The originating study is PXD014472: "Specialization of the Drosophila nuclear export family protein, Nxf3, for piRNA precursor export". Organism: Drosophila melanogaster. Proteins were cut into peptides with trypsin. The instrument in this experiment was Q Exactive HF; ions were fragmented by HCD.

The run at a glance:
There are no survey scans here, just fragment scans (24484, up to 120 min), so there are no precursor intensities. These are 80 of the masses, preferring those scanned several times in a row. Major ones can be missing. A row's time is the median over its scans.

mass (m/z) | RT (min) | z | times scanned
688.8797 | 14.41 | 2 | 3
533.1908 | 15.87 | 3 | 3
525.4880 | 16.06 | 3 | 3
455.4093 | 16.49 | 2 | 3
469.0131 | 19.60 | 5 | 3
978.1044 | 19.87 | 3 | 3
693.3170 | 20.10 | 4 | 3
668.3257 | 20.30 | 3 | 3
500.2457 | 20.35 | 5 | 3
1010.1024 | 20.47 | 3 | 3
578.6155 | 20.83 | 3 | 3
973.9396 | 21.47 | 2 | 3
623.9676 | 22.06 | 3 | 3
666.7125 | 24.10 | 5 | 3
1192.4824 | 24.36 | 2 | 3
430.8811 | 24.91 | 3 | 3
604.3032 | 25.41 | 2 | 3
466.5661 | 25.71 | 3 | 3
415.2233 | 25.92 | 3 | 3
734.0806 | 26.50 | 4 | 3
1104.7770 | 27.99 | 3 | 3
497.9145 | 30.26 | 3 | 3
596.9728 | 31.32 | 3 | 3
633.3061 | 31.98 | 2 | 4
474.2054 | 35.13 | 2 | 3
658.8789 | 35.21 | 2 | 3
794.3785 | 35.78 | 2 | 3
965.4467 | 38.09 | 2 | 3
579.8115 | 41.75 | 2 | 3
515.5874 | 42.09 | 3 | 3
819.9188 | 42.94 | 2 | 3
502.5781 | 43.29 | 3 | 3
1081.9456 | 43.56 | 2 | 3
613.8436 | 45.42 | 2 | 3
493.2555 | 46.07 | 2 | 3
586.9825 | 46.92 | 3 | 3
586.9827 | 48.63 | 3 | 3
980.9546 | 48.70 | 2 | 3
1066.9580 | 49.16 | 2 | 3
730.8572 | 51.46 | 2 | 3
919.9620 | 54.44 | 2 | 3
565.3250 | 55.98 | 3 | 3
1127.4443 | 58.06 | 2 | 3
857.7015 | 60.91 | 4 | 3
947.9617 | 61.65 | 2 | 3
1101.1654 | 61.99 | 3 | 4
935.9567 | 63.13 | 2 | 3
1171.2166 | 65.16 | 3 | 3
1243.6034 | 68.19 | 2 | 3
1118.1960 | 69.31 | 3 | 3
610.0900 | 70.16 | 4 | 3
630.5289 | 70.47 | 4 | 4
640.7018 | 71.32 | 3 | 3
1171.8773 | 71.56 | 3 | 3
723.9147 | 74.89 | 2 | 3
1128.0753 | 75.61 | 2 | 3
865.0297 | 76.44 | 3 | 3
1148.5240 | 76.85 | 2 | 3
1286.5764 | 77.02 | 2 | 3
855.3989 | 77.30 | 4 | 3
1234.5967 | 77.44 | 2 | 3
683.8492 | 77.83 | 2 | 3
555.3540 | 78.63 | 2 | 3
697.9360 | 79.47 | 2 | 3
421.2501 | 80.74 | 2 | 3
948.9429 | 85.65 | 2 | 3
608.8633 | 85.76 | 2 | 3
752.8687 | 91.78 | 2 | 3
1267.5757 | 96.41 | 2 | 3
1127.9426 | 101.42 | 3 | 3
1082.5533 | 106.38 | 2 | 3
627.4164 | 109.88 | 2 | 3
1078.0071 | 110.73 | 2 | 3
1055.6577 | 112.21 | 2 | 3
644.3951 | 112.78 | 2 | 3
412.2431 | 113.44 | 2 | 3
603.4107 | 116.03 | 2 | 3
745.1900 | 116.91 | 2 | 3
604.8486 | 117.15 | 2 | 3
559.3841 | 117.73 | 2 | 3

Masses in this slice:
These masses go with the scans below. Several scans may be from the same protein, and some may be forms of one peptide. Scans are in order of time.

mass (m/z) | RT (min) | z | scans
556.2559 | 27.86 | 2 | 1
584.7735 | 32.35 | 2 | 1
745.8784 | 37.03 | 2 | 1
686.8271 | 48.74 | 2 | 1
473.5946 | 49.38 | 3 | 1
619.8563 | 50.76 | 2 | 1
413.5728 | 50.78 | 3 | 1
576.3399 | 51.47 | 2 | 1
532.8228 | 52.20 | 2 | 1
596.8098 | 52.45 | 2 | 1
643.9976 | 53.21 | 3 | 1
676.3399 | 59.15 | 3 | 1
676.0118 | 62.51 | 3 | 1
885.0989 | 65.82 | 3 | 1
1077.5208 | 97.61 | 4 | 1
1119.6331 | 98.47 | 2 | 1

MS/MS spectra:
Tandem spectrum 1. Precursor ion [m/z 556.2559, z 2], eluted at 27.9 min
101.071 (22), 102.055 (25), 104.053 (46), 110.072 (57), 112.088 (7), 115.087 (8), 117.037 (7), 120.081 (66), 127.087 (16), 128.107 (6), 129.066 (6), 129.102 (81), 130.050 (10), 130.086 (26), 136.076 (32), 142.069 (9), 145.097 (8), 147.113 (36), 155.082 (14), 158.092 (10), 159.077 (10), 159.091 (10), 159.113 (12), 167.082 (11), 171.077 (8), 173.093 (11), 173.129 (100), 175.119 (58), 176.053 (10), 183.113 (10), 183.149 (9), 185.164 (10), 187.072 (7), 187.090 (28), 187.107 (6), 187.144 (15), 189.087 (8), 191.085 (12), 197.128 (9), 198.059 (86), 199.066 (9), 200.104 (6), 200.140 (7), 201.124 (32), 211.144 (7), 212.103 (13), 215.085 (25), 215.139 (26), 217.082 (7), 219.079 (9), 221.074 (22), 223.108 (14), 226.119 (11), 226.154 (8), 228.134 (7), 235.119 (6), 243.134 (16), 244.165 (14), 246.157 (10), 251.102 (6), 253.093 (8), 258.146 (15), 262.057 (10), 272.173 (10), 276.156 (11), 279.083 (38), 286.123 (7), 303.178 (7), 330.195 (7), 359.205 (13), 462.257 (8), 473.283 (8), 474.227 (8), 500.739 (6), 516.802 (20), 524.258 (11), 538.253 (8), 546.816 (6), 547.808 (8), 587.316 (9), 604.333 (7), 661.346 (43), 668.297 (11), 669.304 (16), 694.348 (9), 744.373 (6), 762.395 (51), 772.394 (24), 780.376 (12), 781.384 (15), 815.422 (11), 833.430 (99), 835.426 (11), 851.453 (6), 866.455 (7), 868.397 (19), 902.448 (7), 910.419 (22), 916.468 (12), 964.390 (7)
Possible peptides:
- MM(+15.99)ATGMNIAR (80%)
- M(+15.99)MATGMNIAR (20%)
From: Pyruvate kinase (Pyk, O62619)
Identified fragments for the leading candidate: y1 175.119 | y2 246.157 | y4 473.283 | y6 661.346 | y7 762.395 | y8 833.430 | b2 279.083 | y1-NH3 158.092 | y8-H2O 815.422 | y9-CH4SO 916.468 | b2-CH4SO 215.085 | b3-CH4SO 286.123 | parent-CH4SO^2+ 524.258 | immonium M 104.053 | immonium R-NH3 112.088

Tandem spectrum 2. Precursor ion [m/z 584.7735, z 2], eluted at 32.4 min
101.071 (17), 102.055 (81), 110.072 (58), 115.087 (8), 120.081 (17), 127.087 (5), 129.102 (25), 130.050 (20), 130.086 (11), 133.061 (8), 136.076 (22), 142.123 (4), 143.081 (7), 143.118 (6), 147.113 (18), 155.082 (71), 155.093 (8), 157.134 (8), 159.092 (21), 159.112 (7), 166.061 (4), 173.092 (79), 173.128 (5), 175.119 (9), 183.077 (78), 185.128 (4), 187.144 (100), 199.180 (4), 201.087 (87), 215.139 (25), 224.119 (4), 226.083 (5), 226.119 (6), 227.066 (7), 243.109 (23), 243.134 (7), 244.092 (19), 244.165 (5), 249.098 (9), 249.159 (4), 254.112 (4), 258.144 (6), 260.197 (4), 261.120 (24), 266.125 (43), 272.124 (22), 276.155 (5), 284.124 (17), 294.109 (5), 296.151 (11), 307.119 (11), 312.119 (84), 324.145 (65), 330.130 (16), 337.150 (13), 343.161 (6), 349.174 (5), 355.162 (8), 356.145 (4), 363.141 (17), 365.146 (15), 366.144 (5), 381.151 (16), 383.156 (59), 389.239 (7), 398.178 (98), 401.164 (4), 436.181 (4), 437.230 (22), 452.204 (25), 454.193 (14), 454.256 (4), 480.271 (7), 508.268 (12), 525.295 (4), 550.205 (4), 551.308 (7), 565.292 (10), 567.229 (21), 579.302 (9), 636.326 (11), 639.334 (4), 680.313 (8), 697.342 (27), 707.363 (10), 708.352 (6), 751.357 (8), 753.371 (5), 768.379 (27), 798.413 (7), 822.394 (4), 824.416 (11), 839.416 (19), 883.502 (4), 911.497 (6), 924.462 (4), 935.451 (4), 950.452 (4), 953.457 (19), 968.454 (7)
Possible peptides:
- EAEAALWHQN (99%)
From: Pyruvate kinase (Pyk, O62619)
Identified fragments: y1 133.061 | y2 261.120 | y3 398.178 | y5 697.342 | y5^2+ 349.174 | y6 768.379 | y7 839.416 | y8 968.454 | b2 201.087 | b3 330.130 | b4 401.164 | y2-H2O 243.109 | y2-NH3 244.092 | y3-NH3 381.151 | y4-NH3 567.229 | y5-NH3 680.313 | y6-NH3 751.357 | y7-NH3 822.394 | y8-H2O 950.452 | b2-H2O 183.077 | b3-H2O 312.119 | b4-H2O 383.156 | b5-H2O 454.193 | a1 102.055 | a2 173.092 | internal AA-CO 115.087 | internal AA 143.081 | internal AL-CO 157.134 | internal AL 185.128 | internal AEA-H2O 254.112 | internal HQ 266.125 | internal AEA 272.124 | internal WH-CO 296.151 | internal WH 324.145 | internal AEAA 343.161 | internal LWH 437.230 | internal WHQ 452.204 | internal ALWH 508.268 | internal LWHQ 565.292 | immonium Q 101.071 | immonium H 110.072 | immonium W 159.092

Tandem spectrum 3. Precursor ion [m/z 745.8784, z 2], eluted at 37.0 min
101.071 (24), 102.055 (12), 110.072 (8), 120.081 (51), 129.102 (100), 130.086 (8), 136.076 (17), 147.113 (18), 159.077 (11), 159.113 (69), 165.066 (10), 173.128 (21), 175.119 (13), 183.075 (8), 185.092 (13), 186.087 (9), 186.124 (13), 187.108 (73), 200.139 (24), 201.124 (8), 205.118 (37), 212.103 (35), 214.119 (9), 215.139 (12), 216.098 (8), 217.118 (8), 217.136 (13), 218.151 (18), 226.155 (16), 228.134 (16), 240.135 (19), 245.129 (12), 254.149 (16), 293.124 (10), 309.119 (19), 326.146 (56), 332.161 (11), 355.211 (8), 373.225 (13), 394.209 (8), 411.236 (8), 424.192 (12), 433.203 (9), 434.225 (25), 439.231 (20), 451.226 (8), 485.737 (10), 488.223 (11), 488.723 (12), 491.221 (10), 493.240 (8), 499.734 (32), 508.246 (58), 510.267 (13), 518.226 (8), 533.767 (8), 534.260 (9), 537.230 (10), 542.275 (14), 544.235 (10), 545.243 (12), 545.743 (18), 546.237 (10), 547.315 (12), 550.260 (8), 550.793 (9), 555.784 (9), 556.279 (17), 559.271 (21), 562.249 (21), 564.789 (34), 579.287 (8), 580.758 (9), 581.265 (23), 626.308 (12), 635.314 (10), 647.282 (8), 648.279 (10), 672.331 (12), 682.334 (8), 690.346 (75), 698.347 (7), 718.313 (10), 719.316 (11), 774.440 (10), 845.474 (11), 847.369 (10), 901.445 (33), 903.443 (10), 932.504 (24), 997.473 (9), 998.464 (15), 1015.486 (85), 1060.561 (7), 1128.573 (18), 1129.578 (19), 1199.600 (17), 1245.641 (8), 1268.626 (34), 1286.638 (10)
Possible peptides:
- KPFSTEPNNLASVS (99%)
From: Large ribosomal subunit protein eL28 (RpL28, Q9VZS5)
Identified fragments: y2 205.118 | b2 226.155 | b3 373.225 | b6 690.346 | b7^2+ 394.209 | b8 901.445 | b8^2+ 451.226 | b9 1015.486 | b9^2+ 508.246 | b10 1128.573 | b10^2+ 564.789 | b11 1199.600 | b12 1286.638 | y2-H2O 187.108 | b3-H2O 355.211 | b6-H2O 672.331 | b9-H2O 997.473 | b9-NH3 998.464 | b9-NH3^2+ 499.734 | b10-H2O^2+ 555.784 | b10-NH3^2+ 556.279 | b12-H2O 1268.626 | b12-NH3^2+ 635.314 | internal PNN 326.146 | internal PFS 332.161 | internal PNNL 439.231 | internal PNNLA 510.267 | internal PFSTE 562.249 | immonium E 102.055 | immonium F 120.081 | b10 13C 1129.578

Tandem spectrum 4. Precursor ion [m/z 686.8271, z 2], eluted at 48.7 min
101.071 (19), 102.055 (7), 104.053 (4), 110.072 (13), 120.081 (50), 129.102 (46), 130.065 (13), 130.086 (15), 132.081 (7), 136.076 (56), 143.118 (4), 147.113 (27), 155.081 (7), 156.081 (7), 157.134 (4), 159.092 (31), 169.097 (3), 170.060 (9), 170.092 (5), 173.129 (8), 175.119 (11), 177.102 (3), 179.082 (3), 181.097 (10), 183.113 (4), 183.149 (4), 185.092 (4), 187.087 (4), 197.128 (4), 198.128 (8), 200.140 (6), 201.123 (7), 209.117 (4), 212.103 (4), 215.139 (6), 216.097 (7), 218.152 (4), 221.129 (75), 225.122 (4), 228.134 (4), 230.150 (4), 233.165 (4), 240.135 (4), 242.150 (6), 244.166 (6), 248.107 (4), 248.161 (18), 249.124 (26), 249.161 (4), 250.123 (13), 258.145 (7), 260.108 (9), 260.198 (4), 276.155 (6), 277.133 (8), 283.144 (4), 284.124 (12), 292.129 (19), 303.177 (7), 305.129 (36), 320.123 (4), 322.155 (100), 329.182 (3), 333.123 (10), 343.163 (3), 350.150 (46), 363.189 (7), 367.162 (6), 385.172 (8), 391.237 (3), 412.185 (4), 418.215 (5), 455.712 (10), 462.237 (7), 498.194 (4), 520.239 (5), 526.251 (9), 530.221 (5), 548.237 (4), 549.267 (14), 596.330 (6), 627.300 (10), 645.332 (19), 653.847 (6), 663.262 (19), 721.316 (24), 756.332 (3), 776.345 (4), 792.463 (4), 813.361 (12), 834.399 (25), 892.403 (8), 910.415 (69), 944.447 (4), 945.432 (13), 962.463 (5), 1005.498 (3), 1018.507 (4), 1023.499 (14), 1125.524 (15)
Possible peptides:
- WYLPGETYDTK (99%)
From: Dipeptidyl peptidase 3 (DppIII, Q9VHR8)
Identified fragments: y1 147.113 | y2 248.161 | y3 363.189 | y4 526.251 | y5 627.300 | y7 813.361 | y8 910.415 | y8^2+ 455.712 | y9 1023.499 | b2 350.150 | y1-H2O 129.102 | y1-NH3 130.086 | y2-H2O 230.150 | y8-H2O 892.403 | y9-H2O 1005.498 | a2 322.155 | internal PGE 284.124 | internal PGET 385.172 | internal PGETY 548.237 | internal PGETYD 663.262 | immonium E 102.055 | immonium Y 136.076 | immonium W 159.092

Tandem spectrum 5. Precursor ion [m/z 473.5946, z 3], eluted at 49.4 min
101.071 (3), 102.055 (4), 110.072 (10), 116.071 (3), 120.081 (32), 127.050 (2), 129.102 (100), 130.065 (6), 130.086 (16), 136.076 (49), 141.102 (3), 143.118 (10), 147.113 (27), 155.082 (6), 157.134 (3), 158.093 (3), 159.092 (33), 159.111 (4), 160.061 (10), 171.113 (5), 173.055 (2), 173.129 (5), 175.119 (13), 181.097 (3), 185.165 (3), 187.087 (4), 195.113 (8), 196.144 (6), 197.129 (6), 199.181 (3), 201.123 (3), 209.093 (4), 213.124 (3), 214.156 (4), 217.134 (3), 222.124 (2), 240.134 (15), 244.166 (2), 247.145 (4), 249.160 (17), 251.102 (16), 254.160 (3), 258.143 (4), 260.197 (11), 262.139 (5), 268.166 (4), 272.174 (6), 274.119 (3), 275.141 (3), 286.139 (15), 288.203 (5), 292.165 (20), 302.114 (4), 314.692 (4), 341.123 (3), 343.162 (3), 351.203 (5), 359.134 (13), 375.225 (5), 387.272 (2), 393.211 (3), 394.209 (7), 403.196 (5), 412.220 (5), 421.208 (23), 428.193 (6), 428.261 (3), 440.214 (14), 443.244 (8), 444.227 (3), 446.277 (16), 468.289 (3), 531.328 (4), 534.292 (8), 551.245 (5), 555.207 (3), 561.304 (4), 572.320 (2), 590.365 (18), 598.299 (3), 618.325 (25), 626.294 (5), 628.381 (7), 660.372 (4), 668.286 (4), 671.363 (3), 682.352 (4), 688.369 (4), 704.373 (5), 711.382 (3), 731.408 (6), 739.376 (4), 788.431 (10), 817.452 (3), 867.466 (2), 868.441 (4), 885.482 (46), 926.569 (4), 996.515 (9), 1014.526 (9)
Possible peptides:
- IYKEPGLGDWLK (99%)
From: Pyruvate kinase (Pyk, O62619)
Identified fragments: y1 147.113 | y2 260.197 | y3 446.277 | y4 561.304 | y5 618.325 | y6 731.408 | y7 788.431 | y8 885.482 | y8^2+ 443.244 | y9 1014.526 | b4 534.292 | b6 688.369 | y1-H2O 129.102 | y1-NH3 130.086 | y8-H2O 867.466 | y9-H2O 996.515 | a2 249.160 | a6 660.372 | internal PGL 268.166 | internal LGD 286.139 | internal GLGD 343.162 | internal GDW 359.134 | internal YKE-H2O 403.196 | internal KEPG 412.220 | internal YKE 421.208 | internal PGLGD 440.214 | internal PGLGDW 626.294 | immonium E 102.055 | immonium Y 136.076 | immonium W 159.092

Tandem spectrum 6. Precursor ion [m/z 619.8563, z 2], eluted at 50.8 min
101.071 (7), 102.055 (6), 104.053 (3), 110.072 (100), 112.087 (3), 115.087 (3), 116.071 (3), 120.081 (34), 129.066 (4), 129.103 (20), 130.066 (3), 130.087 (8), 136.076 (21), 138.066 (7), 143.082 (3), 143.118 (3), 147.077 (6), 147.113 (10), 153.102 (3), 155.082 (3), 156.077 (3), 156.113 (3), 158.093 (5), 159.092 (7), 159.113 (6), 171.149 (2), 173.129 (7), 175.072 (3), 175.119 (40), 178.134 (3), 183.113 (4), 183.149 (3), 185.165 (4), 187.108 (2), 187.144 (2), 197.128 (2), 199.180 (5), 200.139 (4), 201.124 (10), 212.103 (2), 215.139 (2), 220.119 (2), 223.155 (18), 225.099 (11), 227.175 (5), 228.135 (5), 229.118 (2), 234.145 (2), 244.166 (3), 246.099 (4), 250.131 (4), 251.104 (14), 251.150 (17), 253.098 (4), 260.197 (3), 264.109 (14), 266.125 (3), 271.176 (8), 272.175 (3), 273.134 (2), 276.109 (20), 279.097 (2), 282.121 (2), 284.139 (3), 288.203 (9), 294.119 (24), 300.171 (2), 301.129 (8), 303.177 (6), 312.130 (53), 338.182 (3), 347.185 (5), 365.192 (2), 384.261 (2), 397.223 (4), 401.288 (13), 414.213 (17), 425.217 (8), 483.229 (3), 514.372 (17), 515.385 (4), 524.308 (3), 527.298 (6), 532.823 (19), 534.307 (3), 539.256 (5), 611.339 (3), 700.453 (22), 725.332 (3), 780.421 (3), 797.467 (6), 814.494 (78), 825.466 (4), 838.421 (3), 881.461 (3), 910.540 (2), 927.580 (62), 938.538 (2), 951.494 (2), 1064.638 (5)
Possible peptides:
- SSHLNWLIIR (99%)
From: Large ribosomal subunit protein eL28 (RpL28, Q9VZS5)
Identified fragments: y1 175.119 | y2 288.203 | y3 401.288 | y4 514.372 | y5 700.453 | y6 814.494 | y7 927.580 | y8 1064.638 | y8^2+ 532.823 | b2 175.072 | b3 312.130 | b4 425.217 | b5 539.256 | b6 725.332 | b7 838.421 | y1-NH3 158.093 | y2-NH3 271.176 | y3-NH3 384.261 | y6-NH3 797.467 | y8-NH3^2+ 524.308 | b3-H2O 294.119 | a2 147.077 | a3 284.139 | parent-NH3^2+ 611.339 | internal LI-CO 199.180 | internal LN-CO 200.139 | internal HL-CO 223.155 | internal SH 225.099 | internal LI 227.175 | internal LN 228.135 | internal HL 251.150 | internal WL-CO 272.175 | internal NW-CO 273.134 | internal WL 300.171 | internal NW 301.129 | internal SHL 338.182 | internal HLN 365.192 | internal LNW 414.213 | internal LNWL 527.298 | immonium H 110.072 | immonium R-NH3 112.087 | immonium W 159.092

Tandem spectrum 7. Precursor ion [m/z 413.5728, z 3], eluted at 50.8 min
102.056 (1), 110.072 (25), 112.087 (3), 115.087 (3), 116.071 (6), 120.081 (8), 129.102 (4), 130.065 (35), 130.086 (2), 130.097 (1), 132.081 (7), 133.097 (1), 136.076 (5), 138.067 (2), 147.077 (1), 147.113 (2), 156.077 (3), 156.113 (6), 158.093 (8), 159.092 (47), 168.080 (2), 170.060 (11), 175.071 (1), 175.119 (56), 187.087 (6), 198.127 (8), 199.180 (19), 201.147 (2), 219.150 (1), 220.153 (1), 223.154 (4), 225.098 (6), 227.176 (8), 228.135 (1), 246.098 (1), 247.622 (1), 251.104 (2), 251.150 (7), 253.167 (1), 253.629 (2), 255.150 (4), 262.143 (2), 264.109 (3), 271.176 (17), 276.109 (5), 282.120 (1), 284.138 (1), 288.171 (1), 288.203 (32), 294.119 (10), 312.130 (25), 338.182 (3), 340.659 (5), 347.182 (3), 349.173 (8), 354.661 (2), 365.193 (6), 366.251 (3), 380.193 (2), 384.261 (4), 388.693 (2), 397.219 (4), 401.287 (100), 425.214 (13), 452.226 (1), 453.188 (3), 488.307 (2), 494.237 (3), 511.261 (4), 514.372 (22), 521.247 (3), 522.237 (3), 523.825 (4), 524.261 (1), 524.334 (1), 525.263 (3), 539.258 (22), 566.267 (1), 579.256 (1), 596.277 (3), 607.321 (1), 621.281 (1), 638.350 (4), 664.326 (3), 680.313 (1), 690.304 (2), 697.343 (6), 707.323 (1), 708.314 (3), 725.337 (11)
Same neutral mass as scan 6, at another charge and at about the same time. Recurring here: scan 6's b3, b4, b5, b6, y1, y2, y3 and y4.
Possible peptides:
- SSHLNWLIIR (99%)
From: Large ribosomal subunit protein eL28 (RpL28, Q9VZS5)
Identified fragments: y1 175.119 | y2 288.203 | y3 401.287 | y3^2+ 201.147 | y4 514.372 | b2 175.071 | b3 312.130 | b4 425.214 | b5 539.258 | b6 725.337 | y1-NH3 158.093 | y2-NH3 271.176 | y3-NH3 384.261 | b3-H2O 294.119 | b5-H2O 521.247 | b6-H2O 707.323 | b6-NH3 708.314 | b6-NH3^2+ 354.661 | a2 147.077 | a3 284.138 | a4 397.219 | a5 511.261 | a6 697.343 | internal LI-CO 199.180 | internal HL-CO 223.154 | internal SH 225.098 | internal LI 227.176 | internal LN 228.135 | internal HL 251.150 | internal SHL 338.182 | internal HLN 365.193 | internal SHLN 452.226 | immonium H 110.072 | immonium R-NH3 112.087 | immonium W 159.092

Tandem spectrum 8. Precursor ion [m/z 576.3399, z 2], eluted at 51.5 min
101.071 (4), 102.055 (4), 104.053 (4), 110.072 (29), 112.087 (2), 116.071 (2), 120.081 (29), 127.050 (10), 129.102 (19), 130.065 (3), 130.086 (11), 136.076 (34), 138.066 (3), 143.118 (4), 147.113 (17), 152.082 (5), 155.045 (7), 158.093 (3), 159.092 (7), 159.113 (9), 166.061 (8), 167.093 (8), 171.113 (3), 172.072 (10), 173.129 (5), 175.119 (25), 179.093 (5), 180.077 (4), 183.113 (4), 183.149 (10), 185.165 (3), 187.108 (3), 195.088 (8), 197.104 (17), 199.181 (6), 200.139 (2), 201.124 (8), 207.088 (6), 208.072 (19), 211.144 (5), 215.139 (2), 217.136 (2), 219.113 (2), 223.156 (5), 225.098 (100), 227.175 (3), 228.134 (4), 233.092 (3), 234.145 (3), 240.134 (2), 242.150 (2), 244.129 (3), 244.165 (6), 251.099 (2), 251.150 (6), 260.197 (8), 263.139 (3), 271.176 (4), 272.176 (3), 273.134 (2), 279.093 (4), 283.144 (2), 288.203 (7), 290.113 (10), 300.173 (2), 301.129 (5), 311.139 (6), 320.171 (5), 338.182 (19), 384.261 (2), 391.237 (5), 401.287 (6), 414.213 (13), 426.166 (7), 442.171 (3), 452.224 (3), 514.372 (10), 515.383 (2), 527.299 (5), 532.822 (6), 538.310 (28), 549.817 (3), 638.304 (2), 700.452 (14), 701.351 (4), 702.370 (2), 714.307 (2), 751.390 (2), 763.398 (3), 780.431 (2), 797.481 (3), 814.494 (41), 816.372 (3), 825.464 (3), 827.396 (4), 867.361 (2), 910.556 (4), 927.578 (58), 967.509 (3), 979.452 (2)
Relative to scan 7, this peptide measures about 87.03 Da lighter. Recurring here: that scan's y1, y2, y3 and y4. Moved by the same mass: scan 7's b3 to 225.098 (b2 here), b4 to 338.182 (b3 here), b5 to 452.224 (b4 here), b6 to 638.304 (b5 here).
Possible peptides:
- SHLNWLIIR (99%)
From: Large ribosomal subunit protein eL28 (RpL28, Q9VZS5)
Identified fragments: y1 175.119 | y2 288.203 | y3 401.287 | y4 514.372 | y5 700.452 | y6 814.494 | y7 927.578 | y8^2+ 532.822 | b2 225.098 | b3 338.182 | b4 452.224 | b5 638.304 | b6 751.390 | y1-NH3 158.093 | y2-NH3 271.176 | y3-NH3 384.261 | y7-NH3 910.556 | b2-H2O 207.088 | b3-H2O 320.171 | b5-NH3^2+ 311.139 | a2 197.104 | internal LI-CO 199.181 | internal LN-CO 200.139 | internal HL-CO 223.156 | internal LI 227.175 | internal LN 228.134 | internal HL 251.150 | internal WL-CO 272.176 | internal NW-CO 273.134 | internal WL 300.173 | internal NW 301.129 | internal LNW 414.213 | internal LNWL 527.299 | immonium H 110.072 | immonium R-NH3 112.087 | immonium W 159.092

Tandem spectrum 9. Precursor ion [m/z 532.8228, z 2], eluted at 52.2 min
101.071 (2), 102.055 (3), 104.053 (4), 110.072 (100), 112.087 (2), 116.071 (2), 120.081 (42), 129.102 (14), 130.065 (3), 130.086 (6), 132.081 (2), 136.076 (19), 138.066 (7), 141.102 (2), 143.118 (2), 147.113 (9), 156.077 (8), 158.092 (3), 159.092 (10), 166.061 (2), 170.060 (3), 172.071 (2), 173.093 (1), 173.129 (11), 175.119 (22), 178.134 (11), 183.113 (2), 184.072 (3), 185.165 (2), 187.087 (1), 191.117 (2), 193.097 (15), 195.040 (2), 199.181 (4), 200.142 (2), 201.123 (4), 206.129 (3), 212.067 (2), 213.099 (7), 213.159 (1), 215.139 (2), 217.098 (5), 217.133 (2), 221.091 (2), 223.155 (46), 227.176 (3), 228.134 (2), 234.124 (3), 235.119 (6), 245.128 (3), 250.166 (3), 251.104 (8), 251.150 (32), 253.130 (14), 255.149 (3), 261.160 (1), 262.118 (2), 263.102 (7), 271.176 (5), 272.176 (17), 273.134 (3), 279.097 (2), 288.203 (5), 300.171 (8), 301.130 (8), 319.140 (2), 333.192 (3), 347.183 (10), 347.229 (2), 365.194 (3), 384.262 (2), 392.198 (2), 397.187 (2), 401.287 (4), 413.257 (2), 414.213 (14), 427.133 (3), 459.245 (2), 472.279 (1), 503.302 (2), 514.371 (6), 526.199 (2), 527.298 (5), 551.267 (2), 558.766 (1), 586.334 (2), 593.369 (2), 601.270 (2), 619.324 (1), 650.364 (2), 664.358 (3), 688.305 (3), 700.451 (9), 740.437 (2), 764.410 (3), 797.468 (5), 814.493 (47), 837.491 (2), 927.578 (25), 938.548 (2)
Against scan 8, this peptide measures about 87.03 Da lighter. Shared peaks include scan 8's y1, y2, y3, y4, y5, y6 and y7. Moved by the same mass: scan 8's b3 to 251.150 (b2 here), b4 to 365.194 (b3 here), b5 to 551.267 (b4 here), b6 to 664.358 (b5 here).
Possible peptides:
- HLNWLIIR (99%)
From: Large ribosomal subunit protein eL28 (RpL28, Q9VZS5)
Identified fragments: y1 175.119 | y2 288.203 | y3 401.287 | y4 514.371 | y5 700.451 | y6 814.493 | y7 927.578 | b2 251.150 | b3 365.194 | b4 551.267 | b5 664.358 | y1-NH3 158.092 | y2-NH3 271.176 | y3-NH3 384.262 | y6-NH3 797.468 | b3-H2O 347.183 | a2 223.155 | internal LI-CO 199.181 | internal LI 227.176 | internal LN 228.134 | internal WL-CO 272.176 | internal NW-CO 273.134 | internal WL 300.171 | internal NW 301.130 | internal WLI 413.257 | internal LNW 414.213 | internal LNWL 527.298 | immonium H 110.072 | immonium R-NH3 112.087 | immonium W 159.092

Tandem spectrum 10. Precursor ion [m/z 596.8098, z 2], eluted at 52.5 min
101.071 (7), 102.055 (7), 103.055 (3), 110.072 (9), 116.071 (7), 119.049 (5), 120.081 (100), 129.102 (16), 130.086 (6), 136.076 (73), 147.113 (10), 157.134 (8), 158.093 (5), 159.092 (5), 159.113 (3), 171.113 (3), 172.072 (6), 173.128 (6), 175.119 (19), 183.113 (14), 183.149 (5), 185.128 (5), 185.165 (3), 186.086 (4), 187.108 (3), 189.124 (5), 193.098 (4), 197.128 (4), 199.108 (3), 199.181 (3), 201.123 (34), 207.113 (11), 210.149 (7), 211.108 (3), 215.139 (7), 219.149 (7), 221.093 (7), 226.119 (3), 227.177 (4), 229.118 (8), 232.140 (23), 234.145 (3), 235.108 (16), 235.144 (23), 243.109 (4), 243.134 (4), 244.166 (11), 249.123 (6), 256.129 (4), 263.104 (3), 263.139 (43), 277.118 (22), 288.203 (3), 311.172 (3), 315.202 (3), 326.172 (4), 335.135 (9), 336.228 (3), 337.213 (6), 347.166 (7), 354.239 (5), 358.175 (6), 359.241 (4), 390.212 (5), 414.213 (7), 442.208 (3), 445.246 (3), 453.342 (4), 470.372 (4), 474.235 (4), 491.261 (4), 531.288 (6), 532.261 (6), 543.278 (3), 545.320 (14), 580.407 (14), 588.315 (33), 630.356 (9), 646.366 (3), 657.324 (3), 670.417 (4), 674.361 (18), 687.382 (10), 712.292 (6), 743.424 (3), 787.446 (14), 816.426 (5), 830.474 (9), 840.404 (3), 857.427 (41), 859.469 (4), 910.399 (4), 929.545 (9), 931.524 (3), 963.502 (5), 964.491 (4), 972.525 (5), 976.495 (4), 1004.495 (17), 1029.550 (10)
Possible peptides:
- YGNALEWAIR (99%)
From: Nuclear pore complex protein Nup75 (Nup75, A1YK02)
Identified fragments: y1 175.119 | y2 288.203 | y3 359.241 | y4 545.320 | y5 674.361 | y6 787.446 | y8 972.525 | y9 1029.550 | b2 221.093 | b3 335.135 | y1-NH3 158.093 | a2 193.098 | internal GNA 243.109 | immonium E 102.055 | immonium Y 136.076 | immonium W 159.092

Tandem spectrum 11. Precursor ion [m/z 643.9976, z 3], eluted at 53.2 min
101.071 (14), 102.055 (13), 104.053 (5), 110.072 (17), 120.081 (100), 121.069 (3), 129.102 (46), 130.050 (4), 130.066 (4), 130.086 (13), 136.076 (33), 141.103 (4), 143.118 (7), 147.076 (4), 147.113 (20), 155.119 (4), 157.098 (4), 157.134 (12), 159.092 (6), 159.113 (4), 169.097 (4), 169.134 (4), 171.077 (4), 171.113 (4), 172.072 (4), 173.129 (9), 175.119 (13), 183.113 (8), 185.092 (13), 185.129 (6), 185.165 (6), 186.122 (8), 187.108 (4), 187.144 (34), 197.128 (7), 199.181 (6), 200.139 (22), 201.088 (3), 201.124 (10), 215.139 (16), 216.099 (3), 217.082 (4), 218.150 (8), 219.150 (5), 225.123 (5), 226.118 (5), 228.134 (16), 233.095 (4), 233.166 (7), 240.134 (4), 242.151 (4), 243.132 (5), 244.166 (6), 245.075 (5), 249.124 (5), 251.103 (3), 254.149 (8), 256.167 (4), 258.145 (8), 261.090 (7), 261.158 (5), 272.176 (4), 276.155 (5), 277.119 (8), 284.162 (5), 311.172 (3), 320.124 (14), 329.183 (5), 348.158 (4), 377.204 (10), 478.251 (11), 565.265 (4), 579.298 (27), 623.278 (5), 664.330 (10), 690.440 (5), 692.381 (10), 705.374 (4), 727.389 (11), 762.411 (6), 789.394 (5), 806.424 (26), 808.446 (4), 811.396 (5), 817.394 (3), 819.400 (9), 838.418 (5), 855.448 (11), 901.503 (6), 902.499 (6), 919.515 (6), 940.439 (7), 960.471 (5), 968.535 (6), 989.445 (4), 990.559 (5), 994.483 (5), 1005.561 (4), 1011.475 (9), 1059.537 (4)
Possible peptides:
- GKYSEVFEAINITTTEK (99%)
From: Casein kinase II subunit alpha (CkIIalpha, P08181)
Identified fragments: y1 147.113 | y2 276.155 | y3 377.204 | y4 478.251 | y5 579.298 | y6 692.381 | y7 806.424 | y8 919.515 | y9 990.559 | b2 186.122 | b5 565.265 | b6 664.330 | b7 811.396 | b8 940.439 | b9 1011.475 | y1-H2O 129.102 | y1-NH3 130.086 | y2-H2O 258.145 | y2-NH3^2+ 130.066 | y7-NH3 789.394 | y8-H2O 901.503 | b2-NH3 169.097 | b15-NH3^2+ 819.400 | internal NIT-H2O 311.172 | internal NIT 329.183 | internal FEA 348.158 | immonium E 102.055 | immonium F 120.081 | immonium Y 136.076 | y8-H2O 13C 902.499

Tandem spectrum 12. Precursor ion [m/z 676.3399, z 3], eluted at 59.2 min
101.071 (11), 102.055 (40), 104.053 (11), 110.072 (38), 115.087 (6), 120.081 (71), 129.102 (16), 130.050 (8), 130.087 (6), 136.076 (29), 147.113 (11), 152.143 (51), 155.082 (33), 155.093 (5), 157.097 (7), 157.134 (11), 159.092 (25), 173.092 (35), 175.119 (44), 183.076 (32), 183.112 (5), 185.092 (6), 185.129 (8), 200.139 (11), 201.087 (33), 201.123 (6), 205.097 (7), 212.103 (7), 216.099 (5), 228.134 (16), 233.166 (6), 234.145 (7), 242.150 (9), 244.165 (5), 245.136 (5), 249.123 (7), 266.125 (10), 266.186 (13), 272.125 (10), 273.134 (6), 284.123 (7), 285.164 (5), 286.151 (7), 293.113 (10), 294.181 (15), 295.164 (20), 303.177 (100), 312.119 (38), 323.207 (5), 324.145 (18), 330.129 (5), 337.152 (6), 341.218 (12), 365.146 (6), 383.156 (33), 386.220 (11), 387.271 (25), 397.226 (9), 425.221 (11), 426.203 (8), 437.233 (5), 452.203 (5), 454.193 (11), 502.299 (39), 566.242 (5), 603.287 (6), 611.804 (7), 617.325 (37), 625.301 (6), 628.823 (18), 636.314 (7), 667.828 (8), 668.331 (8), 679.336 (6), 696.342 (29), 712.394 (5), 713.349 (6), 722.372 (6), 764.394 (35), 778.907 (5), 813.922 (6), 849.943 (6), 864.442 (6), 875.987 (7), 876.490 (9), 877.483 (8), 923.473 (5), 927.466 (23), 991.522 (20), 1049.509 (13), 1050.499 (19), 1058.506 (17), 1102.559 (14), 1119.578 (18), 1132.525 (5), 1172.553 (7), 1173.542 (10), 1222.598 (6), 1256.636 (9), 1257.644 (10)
Against scan 2, the neutral mass is about 858.47 Da heavier. Shared peaks include scan 2's b2 and b3. Moved by the same mass: scan 2's y1 to 991.522 (y8 here), y2 to 1119.578 (y9 here), y3 to 1256.636 (y10 here).
Possible peptides:
- EAEAALWHQNLFN(+0.98)DLVR (99%)
From: Pyruvate kinase (Pyk, O62619)
Identified fragments: y1 175.119 | y3 387.271 | y4 502.299 | y5 617.325 | y6 764.394 | y7 877.483 | y8 991.522 | y9 1119.578 | y10 1256.636 | y10^2+ 628.823 | y13^2+ 813.922 | b2 201.087 | b3 330.129 | y9-NH3 1102.559 | y11-NH3^2+ 713.349 | b2-H2O 183.076 | b3-H2O 312.119 | b4-H2O 383.156 | b5-H2O 454.193 | b10-H2O 1132.525 | a1 102.055 | a2 173.092 | internal AL-CO 157.134 | internal AL 185.129 | internal NL-CO 200.139 | internal NL 228.134 | internal HQ 266.125 | internal AEA 272.125 | internal WH 324.145 | internal WHQ 452.203 | immonium Q 101.071 | immonium H 110.072 | immonium F 120.081 | immonium W 159.092 | y10 13C 1257.644

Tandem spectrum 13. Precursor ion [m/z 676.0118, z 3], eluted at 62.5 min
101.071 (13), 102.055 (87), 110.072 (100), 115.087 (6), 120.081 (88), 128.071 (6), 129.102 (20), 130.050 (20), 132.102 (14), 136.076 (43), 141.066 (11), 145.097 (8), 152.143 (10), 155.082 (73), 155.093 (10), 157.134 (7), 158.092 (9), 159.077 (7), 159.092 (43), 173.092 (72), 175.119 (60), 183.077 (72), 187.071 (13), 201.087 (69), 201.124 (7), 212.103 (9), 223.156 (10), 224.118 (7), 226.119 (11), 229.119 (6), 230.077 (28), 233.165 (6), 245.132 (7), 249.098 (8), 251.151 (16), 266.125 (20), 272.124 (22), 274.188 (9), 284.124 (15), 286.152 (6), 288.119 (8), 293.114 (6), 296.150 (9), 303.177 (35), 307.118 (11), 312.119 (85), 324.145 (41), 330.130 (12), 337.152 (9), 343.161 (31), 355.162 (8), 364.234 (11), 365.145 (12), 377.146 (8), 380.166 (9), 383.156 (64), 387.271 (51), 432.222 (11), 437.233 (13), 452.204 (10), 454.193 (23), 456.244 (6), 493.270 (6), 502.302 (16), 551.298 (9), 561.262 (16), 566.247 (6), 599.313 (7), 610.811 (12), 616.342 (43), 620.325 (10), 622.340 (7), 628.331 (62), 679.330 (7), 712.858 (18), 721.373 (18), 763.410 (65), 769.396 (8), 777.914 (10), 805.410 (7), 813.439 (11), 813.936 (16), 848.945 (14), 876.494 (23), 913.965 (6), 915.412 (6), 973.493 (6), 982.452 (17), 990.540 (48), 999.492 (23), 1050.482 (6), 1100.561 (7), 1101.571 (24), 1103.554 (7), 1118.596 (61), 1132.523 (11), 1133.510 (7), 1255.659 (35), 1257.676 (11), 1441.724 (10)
Relative to scan 12, the neutral mass is about 0.98 Da lighter. The peaks in common include scan 12's b2, b3, y1, y3 and y4. Shifted by that mass: scan 12's y5 to 616.342, y6 to 763.410, y7 to 876.494, y8 to 990.540, y9 to 1118.596.
Possible peptides:
- EAEAALWHQNLFNDLVR (99%)
From: Pyruvate kinase (Pyk, O62619)
Identified fragments: y1 175.119 | y2 274.188 | y3 387.271 | y4 502.302 | y5 616.342 | y6 763.410 | y7 876.494 | y8 990.540 | y9 1118.596 | y10 1255.659 | y10^2+ 628.331 | y11 1441.724 | y11^2+ 721.373 | y12^2+ 777.914 | y13^2+ 813.439 | y14^2+ 848.945 | b2 201.087 | b3 330.130 | y1-NH3 158.092 | y5-NH3 599.313 | y9-NH3 1101.571 | y11-NH3^2+ 712.858 | y12-NH3^2+ 769.396 | b2-H2O 183.077 | b3-H2O 312.119 | b4-H2O 383.156 | b5-H2O 454.193 | b10-H2O 1132.523 | b10-NH3 1133.510 | a1 102.055 | a2 173.092 | internal DL-CO 201.124 | internal DL 229.119 | internal ND 230.077 | internal HQ 266.125 | internal AEA 272.124 | internal WH-CO 296.150 | internal WH 324.145 | internal NDL 343.161 | internal FND 377.146 | internal HQN 380.166 | internal LWH 437.233 | internal WHQ 452.204 | internal WHQN 566.247 | immonium Q 101.071 | immonium H 110.072 | immonium F 120.081 | immonium W 159.092 | y13^2+ 13C 813.936

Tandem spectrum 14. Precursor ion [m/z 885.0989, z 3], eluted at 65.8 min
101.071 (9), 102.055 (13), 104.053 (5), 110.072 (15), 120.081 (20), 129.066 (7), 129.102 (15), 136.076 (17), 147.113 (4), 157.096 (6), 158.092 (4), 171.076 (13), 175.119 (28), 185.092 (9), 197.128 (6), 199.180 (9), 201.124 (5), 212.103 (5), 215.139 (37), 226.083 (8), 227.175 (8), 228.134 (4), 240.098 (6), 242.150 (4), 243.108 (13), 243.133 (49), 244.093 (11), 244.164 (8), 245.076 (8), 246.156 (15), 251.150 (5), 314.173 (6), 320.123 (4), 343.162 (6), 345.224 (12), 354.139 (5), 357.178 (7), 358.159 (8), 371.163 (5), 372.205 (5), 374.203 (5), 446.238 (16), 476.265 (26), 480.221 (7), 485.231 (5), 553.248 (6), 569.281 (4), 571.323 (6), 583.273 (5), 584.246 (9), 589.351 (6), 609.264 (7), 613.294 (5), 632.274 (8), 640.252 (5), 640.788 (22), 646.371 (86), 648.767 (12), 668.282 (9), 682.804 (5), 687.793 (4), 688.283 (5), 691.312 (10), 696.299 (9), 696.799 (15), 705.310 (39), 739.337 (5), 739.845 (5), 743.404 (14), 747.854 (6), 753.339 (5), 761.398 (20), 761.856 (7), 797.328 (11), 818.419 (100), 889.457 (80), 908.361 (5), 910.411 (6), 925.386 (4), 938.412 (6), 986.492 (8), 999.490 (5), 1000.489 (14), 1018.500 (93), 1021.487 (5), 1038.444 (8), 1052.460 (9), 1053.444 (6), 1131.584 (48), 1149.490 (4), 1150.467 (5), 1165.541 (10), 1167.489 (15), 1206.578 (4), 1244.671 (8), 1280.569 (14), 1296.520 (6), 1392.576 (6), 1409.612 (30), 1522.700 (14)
Possible peptides:
- IENQQGMHNLDEIIEAGDGIMVAR (99%)
From: Pyruvate kinase (Pyk, O62619)
Identified fragments: y1 175.119 | y2 246.156 | y3 345.224 | y4 476.265 | y5 589.351 | y6 646.371 | y7 761.398 | y8 818.419 | y9 889.457 | y10 1018.500 | y11 1131.584 | y12 1244.671 | b2 243.133 | b3 357.178 | b4 485.231 | b5 613.294 | b8 938.412 | b9 1052.460 | b10 1165.541 | b10^2+ 583.273 | b11 1280.569 | b11^2+ 640.788 | b12 1409.612 | b12^2+ 705.310 | b13 1522.700 | b13^2+ 761.856 | y1-NH3 158.092 | y10-H2O 1000.489 | b11-NH3^2+ 632.274 | b12-NH3 1392.576 | b12-H2O^2+ 696.299 | b12-NH3^2+ 696.799 | b13-NH3^2+ 753.339 | a2 215.139 | internal AG 129.066 | internal II-CO 199.180 | internal EN-H2O 226.083 | internal II 227.175 | internal NL 228.134 | internal NQ 243.108 | internal EN 244.093 | internal DE 245.076 | internal IEA 314.173 | internal NLD 343.162 | internal LDE 358.159 | internal HNLD 480.221 | immonium Q 101.071 | immonium E 102.055 | immonium M 104.053 | immonium H 110.072

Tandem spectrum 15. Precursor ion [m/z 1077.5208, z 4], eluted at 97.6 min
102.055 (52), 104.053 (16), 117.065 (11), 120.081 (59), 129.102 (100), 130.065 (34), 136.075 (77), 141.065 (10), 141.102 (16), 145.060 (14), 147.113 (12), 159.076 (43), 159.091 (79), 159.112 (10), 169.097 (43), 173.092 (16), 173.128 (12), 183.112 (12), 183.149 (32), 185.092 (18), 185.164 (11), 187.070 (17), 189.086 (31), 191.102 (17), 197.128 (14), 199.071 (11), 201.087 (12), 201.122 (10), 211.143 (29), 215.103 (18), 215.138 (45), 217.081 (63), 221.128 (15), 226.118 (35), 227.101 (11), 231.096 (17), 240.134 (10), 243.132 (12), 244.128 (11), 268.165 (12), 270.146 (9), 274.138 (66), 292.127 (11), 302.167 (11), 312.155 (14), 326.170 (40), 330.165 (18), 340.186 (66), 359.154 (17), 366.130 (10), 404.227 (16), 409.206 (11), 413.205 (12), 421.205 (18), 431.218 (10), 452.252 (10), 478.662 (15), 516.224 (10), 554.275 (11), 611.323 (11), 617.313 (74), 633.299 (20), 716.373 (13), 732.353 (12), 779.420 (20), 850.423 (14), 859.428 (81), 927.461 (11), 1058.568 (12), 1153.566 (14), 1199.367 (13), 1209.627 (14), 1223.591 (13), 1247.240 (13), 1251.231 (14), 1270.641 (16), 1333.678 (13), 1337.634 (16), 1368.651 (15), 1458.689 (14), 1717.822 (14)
Possible peptides: not identified

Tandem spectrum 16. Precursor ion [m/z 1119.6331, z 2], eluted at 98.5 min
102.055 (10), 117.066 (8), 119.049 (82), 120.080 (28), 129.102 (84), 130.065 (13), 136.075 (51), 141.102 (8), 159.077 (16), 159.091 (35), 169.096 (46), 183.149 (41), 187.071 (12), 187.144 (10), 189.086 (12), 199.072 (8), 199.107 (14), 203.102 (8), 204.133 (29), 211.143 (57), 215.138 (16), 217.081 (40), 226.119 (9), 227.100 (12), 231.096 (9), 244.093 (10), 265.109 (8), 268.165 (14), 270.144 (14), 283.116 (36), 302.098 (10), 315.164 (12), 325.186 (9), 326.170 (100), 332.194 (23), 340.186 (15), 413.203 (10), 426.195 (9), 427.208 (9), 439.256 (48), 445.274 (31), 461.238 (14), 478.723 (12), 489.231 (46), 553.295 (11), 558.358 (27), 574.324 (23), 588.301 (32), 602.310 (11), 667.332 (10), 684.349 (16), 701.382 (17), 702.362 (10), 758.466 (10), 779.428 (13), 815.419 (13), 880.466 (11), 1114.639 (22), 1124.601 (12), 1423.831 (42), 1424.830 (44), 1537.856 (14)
Possible peptides:
- LPLDYVNPLVNELSILLQGK (90%)
From: RE25260p (CG2396, Q8SXT6)
Identified fragments: y2 204.133 | y3 332.194 | y4 445.274 | y5 558.358 | y7 758.466 | y10 1114.639 | y13 1423.831 | y14 1537.856 | b2 211.143 | b4 439.256 | b5 602.310 | b6 701.382 | b7 815.419 | y1-H2O 129.102 | y3-NH3 315.164 | a2 183.149 | internal NPL 325.186 | internal PLD 326.170 | internal PLDY 489.231 | internal PLVNE 553.295 | internal PLDYV 588.301 | immonium E 102.055 | immonium Y 136.075 | y13 13C 1424.830

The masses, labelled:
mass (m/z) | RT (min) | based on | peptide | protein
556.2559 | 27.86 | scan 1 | MM(+15.99)ATGMNIAR (site uncertain) | Pyk
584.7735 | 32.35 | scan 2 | EAEAALWHQN | Pyk
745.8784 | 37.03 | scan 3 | KPFSTEPNNLASVS | RpL28
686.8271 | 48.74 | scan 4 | WYLPGETYDTK | DppIII
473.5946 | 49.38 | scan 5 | IYKEPGLGDWLK | Pyk
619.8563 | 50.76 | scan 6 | SSHLNWLIIR | RpL28
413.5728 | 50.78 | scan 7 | SSHLNWLIIR | RpL28
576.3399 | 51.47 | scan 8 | SHLNWLIIR | RpL28
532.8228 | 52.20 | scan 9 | HLNWLIIR | RpL28
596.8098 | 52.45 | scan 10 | YGNALEWAIR | Nup75
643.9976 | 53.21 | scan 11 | GKYSEVFEAINITTTEK | CkIIalpha
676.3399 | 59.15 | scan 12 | EAEAALWHQNLFN(+0.98)DLVR | Pyk
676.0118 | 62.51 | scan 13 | EAEAALWHQNLFNDLVR | Pyk
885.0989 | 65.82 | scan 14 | IENQQGMHNLDEIIEAGDGIMVAR | Pyk
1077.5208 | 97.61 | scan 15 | not assigned | -
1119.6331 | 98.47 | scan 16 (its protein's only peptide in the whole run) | LPLDYVNPLVNELSILLQGK | RE25260p (Q8SXT6) (rests on one peptide)

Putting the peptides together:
- Scans 1, 2, 5, 12, 13 and 14: 5 peptides of Pyruvate kinase (Pyk, O62619). These scans cover residues 67-76, 274-297, 387-403 and 475-486 of its 533 residues.
- Scans 3, 6, 7, 8 and 9: 4 peptides of Large ribosomal subunit protein eL28 (RpL28, Q9VZS5). These scans cover residues 4-13 and 27-40 of its 144 residues.